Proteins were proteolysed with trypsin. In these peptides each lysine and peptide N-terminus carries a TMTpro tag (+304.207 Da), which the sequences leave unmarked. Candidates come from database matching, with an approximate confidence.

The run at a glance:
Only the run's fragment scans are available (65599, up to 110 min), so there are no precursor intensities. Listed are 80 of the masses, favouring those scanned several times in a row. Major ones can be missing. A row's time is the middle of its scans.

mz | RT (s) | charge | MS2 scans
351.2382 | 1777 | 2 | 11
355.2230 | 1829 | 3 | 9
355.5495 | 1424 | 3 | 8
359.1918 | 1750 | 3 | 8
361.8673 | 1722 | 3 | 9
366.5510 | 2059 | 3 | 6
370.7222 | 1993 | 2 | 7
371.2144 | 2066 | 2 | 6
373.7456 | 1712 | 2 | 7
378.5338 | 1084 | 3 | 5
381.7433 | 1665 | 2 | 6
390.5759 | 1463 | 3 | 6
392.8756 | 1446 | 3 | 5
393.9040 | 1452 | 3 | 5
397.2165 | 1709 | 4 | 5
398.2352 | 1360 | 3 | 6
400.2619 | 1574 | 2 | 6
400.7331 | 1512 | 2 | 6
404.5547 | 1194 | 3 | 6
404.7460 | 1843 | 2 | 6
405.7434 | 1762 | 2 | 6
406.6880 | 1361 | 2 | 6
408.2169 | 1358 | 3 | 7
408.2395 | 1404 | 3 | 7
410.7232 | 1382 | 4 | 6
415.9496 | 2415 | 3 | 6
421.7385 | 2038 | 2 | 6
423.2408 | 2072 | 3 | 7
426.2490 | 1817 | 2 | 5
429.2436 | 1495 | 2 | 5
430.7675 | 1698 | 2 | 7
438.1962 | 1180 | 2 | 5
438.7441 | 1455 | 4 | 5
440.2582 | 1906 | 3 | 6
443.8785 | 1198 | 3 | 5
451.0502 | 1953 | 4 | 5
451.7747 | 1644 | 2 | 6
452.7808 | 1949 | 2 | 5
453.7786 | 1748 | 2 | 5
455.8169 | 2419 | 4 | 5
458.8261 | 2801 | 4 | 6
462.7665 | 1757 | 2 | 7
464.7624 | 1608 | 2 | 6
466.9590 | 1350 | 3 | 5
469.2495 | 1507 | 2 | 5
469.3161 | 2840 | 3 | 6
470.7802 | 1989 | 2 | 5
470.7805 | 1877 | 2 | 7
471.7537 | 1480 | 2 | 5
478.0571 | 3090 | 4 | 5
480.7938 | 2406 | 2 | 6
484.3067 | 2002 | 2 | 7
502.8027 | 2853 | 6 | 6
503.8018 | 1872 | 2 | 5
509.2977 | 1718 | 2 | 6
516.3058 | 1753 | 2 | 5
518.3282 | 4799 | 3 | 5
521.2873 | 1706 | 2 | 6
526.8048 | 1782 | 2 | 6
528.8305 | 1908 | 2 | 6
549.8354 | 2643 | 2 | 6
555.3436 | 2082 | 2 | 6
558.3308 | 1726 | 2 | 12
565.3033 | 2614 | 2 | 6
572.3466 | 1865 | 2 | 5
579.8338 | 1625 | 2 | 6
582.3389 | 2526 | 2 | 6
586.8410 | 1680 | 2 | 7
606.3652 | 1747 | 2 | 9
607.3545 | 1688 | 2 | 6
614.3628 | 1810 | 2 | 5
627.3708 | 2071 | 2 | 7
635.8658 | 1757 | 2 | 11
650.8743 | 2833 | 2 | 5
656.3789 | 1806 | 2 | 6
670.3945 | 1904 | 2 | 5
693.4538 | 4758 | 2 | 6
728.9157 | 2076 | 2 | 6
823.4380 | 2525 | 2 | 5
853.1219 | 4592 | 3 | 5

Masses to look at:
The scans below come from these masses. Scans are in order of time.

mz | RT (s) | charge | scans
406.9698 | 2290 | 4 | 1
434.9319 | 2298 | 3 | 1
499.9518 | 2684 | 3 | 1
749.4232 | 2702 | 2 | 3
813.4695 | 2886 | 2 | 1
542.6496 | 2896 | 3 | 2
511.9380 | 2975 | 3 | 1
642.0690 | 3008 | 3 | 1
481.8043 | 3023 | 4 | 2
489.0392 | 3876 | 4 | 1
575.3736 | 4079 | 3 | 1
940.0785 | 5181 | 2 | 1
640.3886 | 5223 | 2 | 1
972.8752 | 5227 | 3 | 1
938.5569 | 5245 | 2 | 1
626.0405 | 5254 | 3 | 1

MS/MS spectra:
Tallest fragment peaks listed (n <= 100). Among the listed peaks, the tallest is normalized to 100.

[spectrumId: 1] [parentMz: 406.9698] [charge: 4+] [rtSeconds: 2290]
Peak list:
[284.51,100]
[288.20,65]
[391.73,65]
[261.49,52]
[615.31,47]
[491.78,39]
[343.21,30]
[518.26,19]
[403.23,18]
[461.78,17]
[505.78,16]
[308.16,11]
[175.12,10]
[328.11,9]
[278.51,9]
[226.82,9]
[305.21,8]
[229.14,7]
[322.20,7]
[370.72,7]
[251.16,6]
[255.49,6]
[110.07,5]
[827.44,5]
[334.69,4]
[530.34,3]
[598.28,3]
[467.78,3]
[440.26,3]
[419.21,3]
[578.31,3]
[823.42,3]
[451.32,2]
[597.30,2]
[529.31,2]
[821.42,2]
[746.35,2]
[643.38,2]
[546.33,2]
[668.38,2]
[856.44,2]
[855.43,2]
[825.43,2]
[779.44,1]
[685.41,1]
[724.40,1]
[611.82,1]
Interpreted peaks:
y_1 175.12
y_2 288.20
y_3 403.23
y_4 518.26
y_5 615.31
y_5^2+ 308.16
y_6 746.35
b_2 529.31
b_3 685.41
b_3^2+ 343.21
b_3^3+ 229.14
b_4^2+ 391.73
b_4^3+ 261.49
b_5^2+ 440.26
b_6^2+ 505.78
b_8^2+ 611.82
y_5-H2O 597.30
y_5-NH3 598.28
b_3-NH3 668.38
b_3-NH3^2+ 334.69
int PDD 328.11
imm. H 110.07
tag ion 305.21
Ranked matches:
1. SHRPPMPDDLR (confidence 99%)

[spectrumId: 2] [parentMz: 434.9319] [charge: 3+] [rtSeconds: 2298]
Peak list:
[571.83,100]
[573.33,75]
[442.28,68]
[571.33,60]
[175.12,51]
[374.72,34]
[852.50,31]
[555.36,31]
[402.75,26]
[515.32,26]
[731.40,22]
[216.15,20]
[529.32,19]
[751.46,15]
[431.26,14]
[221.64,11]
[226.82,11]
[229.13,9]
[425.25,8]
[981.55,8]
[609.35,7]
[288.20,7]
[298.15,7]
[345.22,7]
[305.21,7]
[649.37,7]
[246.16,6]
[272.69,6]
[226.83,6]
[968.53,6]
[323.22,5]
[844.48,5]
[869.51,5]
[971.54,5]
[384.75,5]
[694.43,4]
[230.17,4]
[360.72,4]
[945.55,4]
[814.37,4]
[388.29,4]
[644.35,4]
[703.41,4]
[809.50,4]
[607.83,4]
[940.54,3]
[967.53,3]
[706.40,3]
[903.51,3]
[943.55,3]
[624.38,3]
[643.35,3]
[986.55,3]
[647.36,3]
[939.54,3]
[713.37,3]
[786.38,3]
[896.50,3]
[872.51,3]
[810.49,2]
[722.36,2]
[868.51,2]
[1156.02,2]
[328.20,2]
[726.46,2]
Interpreted peaks:
y_1 175.12
y_2 246.16
y_3 345.22
y_4 442.28
y_4^2+ 221.64
y_5 555.36
y_7^2+ 384.75
b_4^2+ 374.72
b_5^2+ 431.26
b_7^2+ 529.32
y_2-NH3 229.13
y_3-NH3 328.20
y_4-NH3 425.25
y_6-NH3 694.43
y_7-NH3 751.46
y_8-NH3 852.50
b_4-NH3 731.40
b_5-NH3 844.48
tag ion 305.21
Ranked matches:
1. ETGRLPVAR (confidence 98%)

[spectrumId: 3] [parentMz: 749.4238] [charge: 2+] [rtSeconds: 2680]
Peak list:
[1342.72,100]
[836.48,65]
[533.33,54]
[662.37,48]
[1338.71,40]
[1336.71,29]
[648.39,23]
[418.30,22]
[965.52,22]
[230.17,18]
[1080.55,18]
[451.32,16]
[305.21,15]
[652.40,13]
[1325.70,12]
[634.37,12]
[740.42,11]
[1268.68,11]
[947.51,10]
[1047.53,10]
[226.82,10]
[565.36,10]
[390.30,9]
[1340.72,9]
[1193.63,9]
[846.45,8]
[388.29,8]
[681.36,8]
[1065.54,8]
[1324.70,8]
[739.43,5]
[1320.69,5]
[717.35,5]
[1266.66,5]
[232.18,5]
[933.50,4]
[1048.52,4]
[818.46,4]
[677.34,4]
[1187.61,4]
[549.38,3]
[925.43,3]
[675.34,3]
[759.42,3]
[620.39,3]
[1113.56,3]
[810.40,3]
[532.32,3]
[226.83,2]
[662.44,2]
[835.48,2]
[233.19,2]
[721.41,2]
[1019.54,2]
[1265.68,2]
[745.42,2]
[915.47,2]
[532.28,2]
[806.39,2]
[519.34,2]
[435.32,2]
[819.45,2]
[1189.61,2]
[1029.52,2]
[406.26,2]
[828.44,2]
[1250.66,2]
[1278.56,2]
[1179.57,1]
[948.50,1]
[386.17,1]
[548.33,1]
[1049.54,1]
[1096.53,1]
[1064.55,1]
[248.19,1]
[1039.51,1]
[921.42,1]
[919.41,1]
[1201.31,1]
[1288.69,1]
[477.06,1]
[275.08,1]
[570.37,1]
Interpreted peaks:
y_1 451.32
y_2 565.36
y_3 652.40
y_4 739.43
y_5 836.48
y_6 965.52
y_7 1080.55
b_1 418.30
b_2 533.33
b_3 662.37
b_4 759.42
b_5 846.45
b_7 1047.53
y_2-NH3 548.33
y_4-H2O 721.41
y_5-H2O 818.46
y_5-NH3 819.45
y_6-H2O 947.51
y_6-NH3 948.50
b_5-H2O 828.44
b_6-H2O 915.47
b_7-H2O 1029.52
a_1 390.30
a_3 634.37
a_7 1019.54
precursor-H2O^2+ 740.42
int PSSN 386.17
tag ion 305.21
Ranked matches:
1. LDEPSSNK (confidence 99%)

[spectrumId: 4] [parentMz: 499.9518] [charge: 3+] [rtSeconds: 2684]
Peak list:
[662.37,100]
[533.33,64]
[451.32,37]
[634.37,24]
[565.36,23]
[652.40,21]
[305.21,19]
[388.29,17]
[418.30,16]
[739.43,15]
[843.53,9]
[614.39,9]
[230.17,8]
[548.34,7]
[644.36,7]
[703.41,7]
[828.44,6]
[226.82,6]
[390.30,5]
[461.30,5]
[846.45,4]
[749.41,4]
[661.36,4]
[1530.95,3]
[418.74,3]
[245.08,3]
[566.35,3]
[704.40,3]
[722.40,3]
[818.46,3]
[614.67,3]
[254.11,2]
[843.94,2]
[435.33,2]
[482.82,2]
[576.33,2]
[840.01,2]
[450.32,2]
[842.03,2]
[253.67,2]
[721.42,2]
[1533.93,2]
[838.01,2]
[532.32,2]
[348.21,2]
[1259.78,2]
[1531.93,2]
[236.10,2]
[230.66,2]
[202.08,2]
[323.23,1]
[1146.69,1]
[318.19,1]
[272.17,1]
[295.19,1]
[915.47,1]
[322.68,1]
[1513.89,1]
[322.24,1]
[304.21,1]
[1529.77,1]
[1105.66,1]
The same neutral mass as scan 3, at another charge and at about the same time. The peaks in common include scan 3's b_1, b_2, b_3, b_5, y_1, y_2, y_3 and y_4.
Interpreted peaks:
y_1 451.32
y_2 565.36
y_3 652.40
y_4 739.43
y_5^2+ 418.74
b_1 418.30
b_2 533.33
b_3 662.37
b_5 846.45
y_2-NH3 548.34
y_3-NH3^2+ 318.19
y_4-H2O 721.42
y_4-NH3 722.40
b_3-H2O 644.36
b_5-H2O 828.44
b_6-H2O 915.47
a_1 390.30
a_3 634.37
a_5 818.46
int SN 202.08
int DE 245.08
tag ion 305.21
Ranked matches:
1. LDEPSSNK (confidence 99%)

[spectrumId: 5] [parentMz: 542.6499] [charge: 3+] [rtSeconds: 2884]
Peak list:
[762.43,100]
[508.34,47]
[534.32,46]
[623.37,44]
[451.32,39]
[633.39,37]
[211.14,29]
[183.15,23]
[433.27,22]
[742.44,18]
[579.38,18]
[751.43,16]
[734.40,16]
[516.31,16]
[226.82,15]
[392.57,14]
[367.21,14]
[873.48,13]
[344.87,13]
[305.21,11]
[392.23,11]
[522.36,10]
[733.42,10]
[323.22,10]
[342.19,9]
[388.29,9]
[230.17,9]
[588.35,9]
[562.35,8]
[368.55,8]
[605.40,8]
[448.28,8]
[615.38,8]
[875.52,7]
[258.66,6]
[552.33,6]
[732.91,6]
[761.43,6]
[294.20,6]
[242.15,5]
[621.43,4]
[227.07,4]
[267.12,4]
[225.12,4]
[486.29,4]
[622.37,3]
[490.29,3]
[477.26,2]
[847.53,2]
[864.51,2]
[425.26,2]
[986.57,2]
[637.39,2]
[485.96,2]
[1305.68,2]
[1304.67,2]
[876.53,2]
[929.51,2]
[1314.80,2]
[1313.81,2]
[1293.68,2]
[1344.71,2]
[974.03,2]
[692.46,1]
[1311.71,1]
Interpreted peaks:
y_1 451.32
y_2 508.34
y_3 623.37
y_4 751.43
y_5 864.51
b_1 433.27
b_2 534.32
b_3 633.39
b_4 762.43
b_5 875.52
y_4-H2O 733.42
y_4-NH3 734.40
y_4-H2O^2+ 367.21
b_2-H2O 516.31
b_3-H2O 615.38
a_5 847.53
int IQ 242.15
tag ion 305.21
Ranked matches:
1. QTVEIQDGK (confidence 99%)

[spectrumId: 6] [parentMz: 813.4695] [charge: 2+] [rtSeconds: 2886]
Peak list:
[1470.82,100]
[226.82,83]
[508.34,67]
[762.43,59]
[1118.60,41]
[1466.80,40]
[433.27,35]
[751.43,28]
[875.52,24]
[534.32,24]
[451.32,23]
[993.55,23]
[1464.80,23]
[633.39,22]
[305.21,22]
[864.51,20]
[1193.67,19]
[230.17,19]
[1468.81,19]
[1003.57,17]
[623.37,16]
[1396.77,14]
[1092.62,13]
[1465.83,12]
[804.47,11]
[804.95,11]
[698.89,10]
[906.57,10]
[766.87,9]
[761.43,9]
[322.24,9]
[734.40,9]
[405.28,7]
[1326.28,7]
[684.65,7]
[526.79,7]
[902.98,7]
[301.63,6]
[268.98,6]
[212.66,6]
Same neutral mass as scan 5, in a different charge state and at about the same time. The peaks in common include that scan's b_3, b_4, b_5, y_1, y_2, y_3, y_4 and y_5.
Interpreted peaks:
y_1 451.32
y_2 508.34
y_3 623.37
y_4 751.43
y_5 864.51
y_6 993.55
y_7 1092.62
y_8 1193.67
b_1 433.27
b_2 534.32
b_3 633.39
b_4 762.43
b_5 875.52
b_6 1003.57
b_7 1118.60
y_4-NH3 734.40
a_1 405.28
precursor-H2O^2+ 804.47
precursor-NH3^2+ 804.95
tag ion 305.21
Ranked matches:
1. QTVEIQDGK (confidence 99%)

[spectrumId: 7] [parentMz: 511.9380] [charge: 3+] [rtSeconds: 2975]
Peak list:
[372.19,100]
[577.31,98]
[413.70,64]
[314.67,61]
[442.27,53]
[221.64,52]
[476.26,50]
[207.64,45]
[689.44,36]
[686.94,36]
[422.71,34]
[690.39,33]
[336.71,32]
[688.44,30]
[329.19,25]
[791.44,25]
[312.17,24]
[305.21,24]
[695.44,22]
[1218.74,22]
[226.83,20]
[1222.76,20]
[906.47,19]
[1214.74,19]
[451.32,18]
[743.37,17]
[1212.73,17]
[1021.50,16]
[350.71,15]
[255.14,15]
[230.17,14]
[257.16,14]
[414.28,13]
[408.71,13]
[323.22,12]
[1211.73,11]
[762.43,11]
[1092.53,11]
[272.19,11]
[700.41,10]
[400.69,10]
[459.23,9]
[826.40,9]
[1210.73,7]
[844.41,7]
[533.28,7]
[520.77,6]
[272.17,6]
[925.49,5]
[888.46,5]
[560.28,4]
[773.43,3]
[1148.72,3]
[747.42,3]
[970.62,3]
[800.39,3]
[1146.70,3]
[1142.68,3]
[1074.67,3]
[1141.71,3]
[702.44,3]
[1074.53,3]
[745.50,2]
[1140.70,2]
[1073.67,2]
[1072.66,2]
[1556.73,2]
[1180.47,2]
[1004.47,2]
Interpreted peaks:
y_2 272.17
y_3 329.19
y_4 476.26
y_5 577.31
y_7 791.44
y_8 906.47
y_9 1021.50
y_10 1092.53
b_1 442.27
b_1^2+ 221.64
b_2^2+ 257.16
b_3^2+ 314.67
b_4 743.37
b_4^2+ 372.19
b_5 844.41
b_5^2+ 422.71
y_2-NH3 255.14
y_3-NH3 312.17
y_4-NH3 459.23
y_5-NH3 560.28
y_7-H2O 773.43
y_8-H2O 888.46
y_9-NH3 1004.47
y_10-H2O 1074.53
b_5-H2O 826.40
b_5-H2O^2+ 413.70
b_7-H2O^2+ 520.77
a_1 414.28
tag ion 305.21
Ranked matches:
1. HADN(deam)TLTFGPR (confidence 99%)

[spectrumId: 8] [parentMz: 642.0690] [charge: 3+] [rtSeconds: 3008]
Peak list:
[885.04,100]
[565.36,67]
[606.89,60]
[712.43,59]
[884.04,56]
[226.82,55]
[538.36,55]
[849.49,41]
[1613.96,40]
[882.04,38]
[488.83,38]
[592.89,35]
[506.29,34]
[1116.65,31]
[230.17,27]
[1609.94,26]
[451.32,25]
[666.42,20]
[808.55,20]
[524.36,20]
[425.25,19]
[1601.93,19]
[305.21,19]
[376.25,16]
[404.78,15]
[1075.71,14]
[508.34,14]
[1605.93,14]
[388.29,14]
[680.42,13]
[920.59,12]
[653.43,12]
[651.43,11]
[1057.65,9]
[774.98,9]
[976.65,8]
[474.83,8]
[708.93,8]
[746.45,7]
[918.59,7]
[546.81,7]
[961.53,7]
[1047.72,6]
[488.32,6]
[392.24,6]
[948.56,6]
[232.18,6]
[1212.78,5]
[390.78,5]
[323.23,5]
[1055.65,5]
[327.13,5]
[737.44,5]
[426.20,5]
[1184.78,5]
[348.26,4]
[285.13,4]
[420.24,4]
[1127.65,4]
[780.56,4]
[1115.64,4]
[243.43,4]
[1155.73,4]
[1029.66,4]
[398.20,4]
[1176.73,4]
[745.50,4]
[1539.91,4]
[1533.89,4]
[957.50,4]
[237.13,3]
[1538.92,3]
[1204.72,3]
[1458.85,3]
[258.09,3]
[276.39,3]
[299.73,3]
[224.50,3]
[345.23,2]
Interpreted peaks:
y_1 451.32
y_2 508.34
y_3 565.36
y_4 712.43
y_5 849.49
y_5^2+ 425.25
y_6 948.56
y_8 1116.65
y_9^2+ 774.98
b_1 376.25
b_2 808.55
b_2^2+ 404.78
b_4 976.65
b_4^2+ 488.83
b_5 1075.71
b_5^2+ 538.36
b_6 1212.78
b_6^2+ 606.89
b_7^2+ 680.42
b_8^2+ 708.93
b_9^2+ 737.44
a_1 348.26
a_2 780.56
a_5 1047.72
a_6 1184.78
int VH 237.13
int HF 285.13
tag ion 305.21
Ranked matches:
1. AKPAVHFGGK (confidence 99%)

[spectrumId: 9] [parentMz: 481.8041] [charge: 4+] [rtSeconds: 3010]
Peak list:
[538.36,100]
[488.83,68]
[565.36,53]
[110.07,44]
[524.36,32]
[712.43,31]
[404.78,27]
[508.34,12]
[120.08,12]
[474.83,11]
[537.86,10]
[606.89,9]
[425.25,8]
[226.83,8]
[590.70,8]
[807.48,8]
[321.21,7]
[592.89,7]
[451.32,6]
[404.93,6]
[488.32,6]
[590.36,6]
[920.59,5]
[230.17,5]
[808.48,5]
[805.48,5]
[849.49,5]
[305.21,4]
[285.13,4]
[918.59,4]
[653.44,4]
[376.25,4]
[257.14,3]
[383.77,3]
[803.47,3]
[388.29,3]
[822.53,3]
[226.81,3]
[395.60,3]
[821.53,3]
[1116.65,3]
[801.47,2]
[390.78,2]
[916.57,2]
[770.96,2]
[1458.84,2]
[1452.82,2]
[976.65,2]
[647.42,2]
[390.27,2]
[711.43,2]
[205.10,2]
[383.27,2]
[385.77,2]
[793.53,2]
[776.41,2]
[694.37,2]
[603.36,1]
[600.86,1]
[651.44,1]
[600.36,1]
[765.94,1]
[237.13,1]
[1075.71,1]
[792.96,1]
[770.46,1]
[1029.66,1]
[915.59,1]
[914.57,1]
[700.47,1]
Same neutral mass as scan 8, at another charge and at about the same time. Recurring here: that scan's b_6^2+, y_1, y_2, y_3, y_4, y_5, y_5^2+ and y_8.
Interpreted peaks:
y_1 451.32
y_2 508.34
y_3 565.36
y_4 712.43
y_5 849.49
y_5^2+ 425.25
y_8 1116.65
b_1 376.25
b_2^2+ 404.78
b_4 976.65
b_4^2+ 488.83
b_5 1075.71
b_5^2+ 538.36
b_6^2+ 606.89
b_6^3+ 404.93
int FG 205.10
int VH 237.13
int HF-CO 257.14
int HF 285.13
int KPAV 700.47
imm. H 110.07
imm. F 120.08
tag ion 305.21
Ranked matches:
1. AKPAVHFGGK (confidence 99%)

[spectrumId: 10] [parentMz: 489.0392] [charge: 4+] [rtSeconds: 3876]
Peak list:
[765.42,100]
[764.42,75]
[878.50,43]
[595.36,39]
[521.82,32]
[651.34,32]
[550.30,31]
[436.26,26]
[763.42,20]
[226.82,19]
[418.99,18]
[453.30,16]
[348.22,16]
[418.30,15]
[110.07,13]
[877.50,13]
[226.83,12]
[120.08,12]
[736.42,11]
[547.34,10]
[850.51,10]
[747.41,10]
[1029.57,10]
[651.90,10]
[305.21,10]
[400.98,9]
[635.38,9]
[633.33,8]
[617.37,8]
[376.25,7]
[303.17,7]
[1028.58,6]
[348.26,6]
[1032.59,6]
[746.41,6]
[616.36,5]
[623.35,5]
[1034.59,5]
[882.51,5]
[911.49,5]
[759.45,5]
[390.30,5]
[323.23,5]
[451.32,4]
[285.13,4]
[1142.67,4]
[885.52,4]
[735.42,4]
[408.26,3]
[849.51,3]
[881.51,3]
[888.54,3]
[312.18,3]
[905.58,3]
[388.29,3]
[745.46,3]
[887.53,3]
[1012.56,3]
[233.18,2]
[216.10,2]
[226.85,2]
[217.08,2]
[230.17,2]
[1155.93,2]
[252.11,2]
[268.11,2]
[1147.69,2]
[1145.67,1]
Interpreted peaks:
y_5 905.58
y_5^2+ 453.30
y_6^2+ 521.82
y_6^3+ 348.22
y_7^2+ 595.36
y_8^2+ 651.90
y_10^2+ 759.45
b_1 436.26
b_2 550.30
b_3 651.34
b_5 911.49
b_3-H2O 633.33
b_4-H2O 746.41
b_4-NH3 747.41
b_10-NH3^2+ 881.51
a_1 408.26
a_3 623.35
int NT 216.10
int HN 252.11
int FH 285.13
imm. H 110.07
imm. F 120.08
tag ion 305.21
Ranked matches:
1. MNTLFHNALKR (confidence 99%)

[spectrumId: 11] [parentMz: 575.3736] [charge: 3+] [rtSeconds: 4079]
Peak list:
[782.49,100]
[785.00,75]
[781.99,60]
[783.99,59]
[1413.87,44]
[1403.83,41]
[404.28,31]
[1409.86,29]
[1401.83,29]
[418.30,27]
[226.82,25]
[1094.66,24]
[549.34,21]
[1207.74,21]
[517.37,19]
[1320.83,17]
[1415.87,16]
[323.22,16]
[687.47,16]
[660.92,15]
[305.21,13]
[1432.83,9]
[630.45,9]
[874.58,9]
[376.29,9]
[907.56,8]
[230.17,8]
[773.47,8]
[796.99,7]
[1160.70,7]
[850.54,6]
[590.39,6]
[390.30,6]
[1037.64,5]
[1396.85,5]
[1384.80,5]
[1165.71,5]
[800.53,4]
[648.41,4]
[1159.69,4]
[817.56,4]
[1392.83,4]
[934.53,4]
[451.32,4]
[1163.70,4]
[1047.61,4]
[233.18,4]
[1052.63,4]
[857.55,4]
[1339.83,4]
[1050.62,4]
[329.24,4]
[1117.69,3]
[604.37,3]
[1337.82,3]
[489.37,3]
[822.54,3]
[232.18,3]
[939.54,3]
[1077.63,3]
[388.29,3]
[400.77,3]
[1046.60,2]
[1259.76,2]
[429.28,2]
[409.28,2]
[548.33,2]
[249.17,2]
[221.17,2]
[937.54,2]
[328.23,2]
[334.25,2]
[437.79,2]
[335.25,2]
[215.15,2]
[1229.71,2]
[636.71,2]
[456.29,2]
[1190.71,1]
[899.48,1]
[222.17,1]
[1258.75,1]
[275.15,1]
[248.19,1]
Interpreted peaks:
y_4 817.56
y_4^2+ 409.28
y_5 874.58
y_5^2+ 437.79
y_6 1037.64
y_7 1094.66
y_8 1207.74
y_8^2+ 604.37
y_9 1320.83
y_9^2+ 660.92
b_1 404.28
b_2 517.37
b_3 630.45
b_4 687.47
b_5 850.54
b_6 907.56
b_8 1117.69
y_2-NH3 590.39
y_4-NH3 800.53
y_4-NH3^2+ 400.77
y_5-NH3 857.55
y_5-NH3^2+ 429.28
y_7-NH3 1077.63
y_8-NH3 1190.71
a_1 376.29
a_2 489.37
a_5 822.54
tag ion 305.21
Ranked matches:
1. VILGYGPIKR (confidence 99%)

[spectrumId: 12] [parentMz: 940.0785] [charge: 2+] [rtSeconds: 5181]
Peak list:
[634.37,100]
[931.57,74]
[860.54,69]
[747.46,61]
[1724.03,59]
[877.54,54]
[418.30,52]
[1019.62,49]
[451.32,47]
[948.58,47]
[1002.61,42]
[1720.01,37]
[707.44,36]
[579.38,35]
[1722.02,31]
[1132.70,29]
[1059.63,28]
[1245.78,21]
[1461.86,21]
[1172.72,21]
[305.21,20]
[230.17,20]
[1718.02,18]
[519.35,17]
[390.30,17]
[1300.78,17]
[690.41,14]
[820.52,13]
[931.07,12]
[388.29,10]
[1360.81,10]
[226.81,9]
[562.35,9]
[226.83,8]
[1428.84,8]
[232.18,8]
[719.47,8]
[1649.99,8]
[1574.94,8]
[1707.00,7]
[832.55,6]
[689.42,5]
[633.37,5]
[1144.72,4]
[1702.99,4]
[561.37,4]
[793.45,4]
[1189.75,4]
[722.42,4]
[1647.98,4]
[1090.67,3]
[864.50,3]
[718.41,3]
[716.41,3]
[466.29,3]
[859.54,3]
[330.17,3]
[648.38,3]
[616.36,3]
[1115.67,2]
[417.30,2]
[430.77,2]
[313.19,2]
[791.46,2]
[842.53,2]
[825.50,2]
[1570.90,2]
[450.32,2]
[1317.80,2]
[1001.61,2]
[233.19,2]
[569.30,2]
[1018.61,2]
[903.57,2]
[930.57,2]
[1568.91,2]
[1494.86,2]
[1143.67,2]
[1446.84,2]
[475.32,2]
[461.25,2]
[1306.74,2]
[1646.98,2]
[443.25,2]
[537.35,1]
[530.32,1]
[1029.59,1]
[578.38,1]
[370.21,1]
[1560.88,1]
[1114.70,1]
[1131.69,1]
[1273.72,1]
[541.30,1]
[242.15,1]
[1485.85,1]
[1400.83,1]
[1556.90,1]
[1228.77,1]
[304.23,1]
Interpreted peaks:
y_1 451.32
y_2 579.38
y_3 707.44
y_4 820.52
y_5 877.54
y_6 948.58
y_7 1019.62
y_8 1132.70
y_9 1245.78
y_10 1360.81
y_11 1461.86
b_1 418.30
b_2 519.35
b_3 634.37
b_4 747.46
b_5 860.54
b_6 931.57
b_7 1002.61
b_8 1059.63
b_9 1172.72
b_10 1300.78
b_11 1428.84
y_2-H2O 561.37
y_2-NH3 562.35
y_3-H2O 689.42
y_3-NH3 690.41
y_8-NH3 1115.67
y_11-H2O^2+ 722.42
b_3-H2O 616.36
b_5-H2O 842.53
a_1 390.30
a_5 832.55
a_9 1144.72
precursor-H2O^2+ 931.07
int LQ 242.15
int LAAG 313.19
int TDI 330.17
int LQQ 370.21
int TDIL 443.25
tag ion 305.21
Ranked matches:
1. LTDILAAGLQQK (confidence 99%)

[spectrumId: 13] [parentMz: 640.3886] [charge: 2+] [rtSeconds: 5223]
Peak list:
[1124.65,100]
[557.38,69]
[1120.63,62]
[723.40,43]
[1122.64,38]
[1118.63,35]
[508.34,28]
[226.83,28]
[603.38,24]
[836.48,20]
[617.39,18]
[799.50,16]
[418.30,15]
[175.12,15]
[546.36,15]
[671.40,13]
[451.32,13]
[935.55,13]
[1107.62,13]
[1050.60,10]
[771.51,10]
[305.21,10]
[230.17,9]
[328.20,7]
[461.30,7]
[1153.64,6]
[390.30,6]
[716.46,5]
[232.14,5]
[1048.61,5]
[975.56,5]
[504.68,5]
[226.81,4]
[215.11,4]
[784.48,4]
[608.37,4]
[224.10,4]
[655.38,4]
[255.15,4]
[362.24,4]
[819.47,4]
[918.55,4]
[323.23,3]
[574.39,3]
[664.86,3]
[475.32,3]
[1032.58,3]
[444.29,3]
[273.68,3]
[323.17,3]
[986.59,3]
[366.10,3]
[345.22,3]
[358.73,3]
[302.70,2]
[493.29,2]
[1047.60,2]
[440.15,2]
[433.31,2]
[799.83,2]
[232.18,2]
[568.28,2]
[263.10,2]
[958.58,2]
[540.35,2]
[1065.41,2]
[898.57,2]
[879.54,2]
Interpreted peaks:
y_1 175.12
y_2 232.14
y_3 345.22
y_4 444.29
y_5 557.38
y_7 819.47
y_8 918.55
b_1 362.24
b_2 461.30
b_3 608.37
b_4 723.40
b_5 836.48
b_6 935.55
y_2-NH3 215.11
y_3-NH3 328.20
y_5-NH3 540.35
y_6-NH3 655.38
a_2 433.31
tag ion 305.21
Ranked matches:
1. GVFN(deam)LVLGR (confidence 99%)

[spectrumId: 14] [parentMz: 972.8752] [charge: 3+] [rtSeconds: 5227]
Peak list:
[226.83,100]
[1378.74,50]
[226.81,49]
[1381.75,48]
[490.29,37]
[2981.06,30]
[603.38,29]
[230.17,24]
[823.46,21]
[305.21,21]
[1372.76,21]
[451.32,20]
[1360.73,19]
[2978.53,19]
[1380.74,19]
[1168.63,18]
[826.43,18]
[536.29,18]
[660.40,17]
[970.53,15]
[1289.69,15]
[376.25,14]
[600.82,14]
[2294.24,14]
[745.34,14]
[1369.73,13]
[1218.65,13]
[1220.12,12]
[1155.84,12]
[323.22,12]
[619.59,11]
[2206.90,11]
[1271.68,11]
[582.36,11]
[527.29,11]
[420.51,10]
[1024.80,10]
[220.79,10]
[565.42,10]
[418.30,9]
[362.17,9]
Interpreted peaks:
y_1 451.32
y_2 582.36
y_4 826.43
y_6 1372.76
b_1 376.25
b_2 490.29
b_3 603.38
b_4 660.40
b_5 823.46
b_6 970.53
b_8 1218.65
b_9 1289.69
b_10 1360.73
b_9-H2O 1271.68
tag ion 305.21
Ranked matches:
1. ANIGYFTFAALANKEDMK (confidence 99%)

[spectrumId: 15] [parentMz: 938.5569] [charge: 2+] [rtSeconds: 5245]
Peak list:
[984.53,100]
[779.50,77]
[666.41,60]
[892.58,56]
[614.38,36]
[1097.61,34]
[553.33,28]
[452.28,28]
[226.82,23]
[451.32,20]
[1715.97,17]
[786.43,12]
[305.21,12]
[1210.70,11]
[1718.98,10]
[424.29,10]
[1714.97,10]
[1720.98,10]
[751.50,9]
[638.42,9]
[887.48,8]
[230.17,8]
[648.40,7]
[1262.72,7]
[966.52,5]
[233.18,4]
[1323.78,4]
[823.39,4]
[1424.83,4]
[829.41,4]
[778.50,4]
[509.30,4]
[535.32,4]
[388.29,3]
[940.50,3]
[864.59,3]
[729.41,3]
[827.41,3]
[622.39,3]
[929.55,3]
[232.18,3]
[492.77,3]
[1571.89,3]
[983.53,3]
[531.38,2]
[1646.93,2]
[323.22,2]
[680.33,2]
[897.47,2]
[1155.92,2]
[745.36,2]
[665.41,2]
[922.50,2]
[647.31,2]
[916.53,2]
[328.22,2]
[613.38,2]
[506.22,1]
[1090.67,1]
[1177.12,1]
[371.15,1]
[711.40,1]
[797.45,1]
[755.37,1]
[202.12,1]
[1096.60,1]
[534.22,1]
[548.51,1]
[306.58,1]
Interpreted peaks:
y_1 451.32
y_2 614.38
y_3 729.41
y_4 786.43
y_5 887.48
y_6 984.53
y_6^2+ 492.77
y_7 1097.61
y_8 1210.70
y_9 1323.78
y_10 1424.83
b_1 452.28
b_2 553.33
b_3 666.41
b_4 779.50
b_5 892.58
b_9 1262.72
y_3-H2O 711.40
y_6-H2O 966.52
b_2-H2O 535.32
b_3-H2O 648.40
a_1 424.29
a_3 638.42
a_4 751.50
a_5 864.59
precursor-H2O^2+ 929.55
int TLI 328.22
int PTGD 371.15
int PTGDY 534.22
tag ion 305.21
Ranked matches:
1. FTLILPTGDYK (confidence 99%)

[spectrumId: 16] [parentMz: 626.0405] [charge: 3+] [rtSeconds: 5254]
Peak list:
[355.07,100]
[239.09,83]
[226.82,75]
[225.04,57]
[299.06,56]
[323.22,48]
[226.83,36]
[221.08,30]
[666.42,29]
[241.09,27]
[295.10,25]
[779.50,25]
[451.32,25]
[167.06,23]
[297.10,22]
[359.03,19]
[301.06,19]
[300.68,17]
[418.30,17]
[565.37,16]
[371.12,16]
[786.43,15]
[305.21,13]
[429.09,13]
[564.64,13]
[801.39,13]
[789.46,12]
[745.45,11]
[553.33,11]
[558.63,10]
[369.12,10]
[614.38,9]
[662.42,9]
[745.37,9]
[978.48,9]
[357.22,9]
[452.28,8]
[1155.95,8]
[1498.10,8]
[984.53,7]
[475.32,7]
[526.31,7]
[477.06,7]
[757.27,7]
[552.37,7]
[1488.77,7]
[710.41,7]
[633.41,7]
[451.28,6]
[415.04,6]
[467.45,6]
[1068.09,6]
Same neutral mass as scan 15, in a different charge state and at about the same time. The peaks in common include scan 15's b_1, b_2, b_3, b_4, y_1, y_2, y_4 and y_6.
Interpreted peaks:
y_1 451.32
y_2 614.38
y_4 786.43
y_6 984.53
b_1 452.28
b_2 553.33
b_3 666.42
b_4 779.50
tag ion 305.21
Ranked matches:
1. FTLILPTGDYK (confidence 90%)

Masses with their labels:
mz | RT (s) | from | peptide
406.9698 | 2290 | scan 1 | SHRPPMPDDLR
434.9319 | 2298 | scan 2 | ETGRLPVAR
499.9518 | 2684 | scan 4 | LDEPSSNK
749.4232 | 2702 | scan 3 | LDEPSSNK
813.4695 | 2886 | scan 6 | QTVEIQDGK
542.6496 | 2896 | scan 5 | QTVEIQDGK
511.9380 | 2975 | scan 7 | HADN(deam)TLTFGPR
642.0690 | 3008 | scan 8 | AKPAVHFGGK
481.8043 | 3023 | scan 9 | AKPAVHFGGK
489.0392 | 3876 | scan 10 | MNTLFHNALKR
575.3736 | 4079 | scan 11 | VILGYGPIKR
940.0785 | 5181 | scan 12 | LTDILAAGLQQK
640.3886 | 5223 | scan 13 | GVFN(deam)LVLGR
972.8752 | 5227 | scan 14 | ANIGYFTFAALANKEDMK
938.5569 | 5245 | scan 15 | FTLILPTGDYK
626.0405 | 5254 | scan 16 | FTLILPTGDYK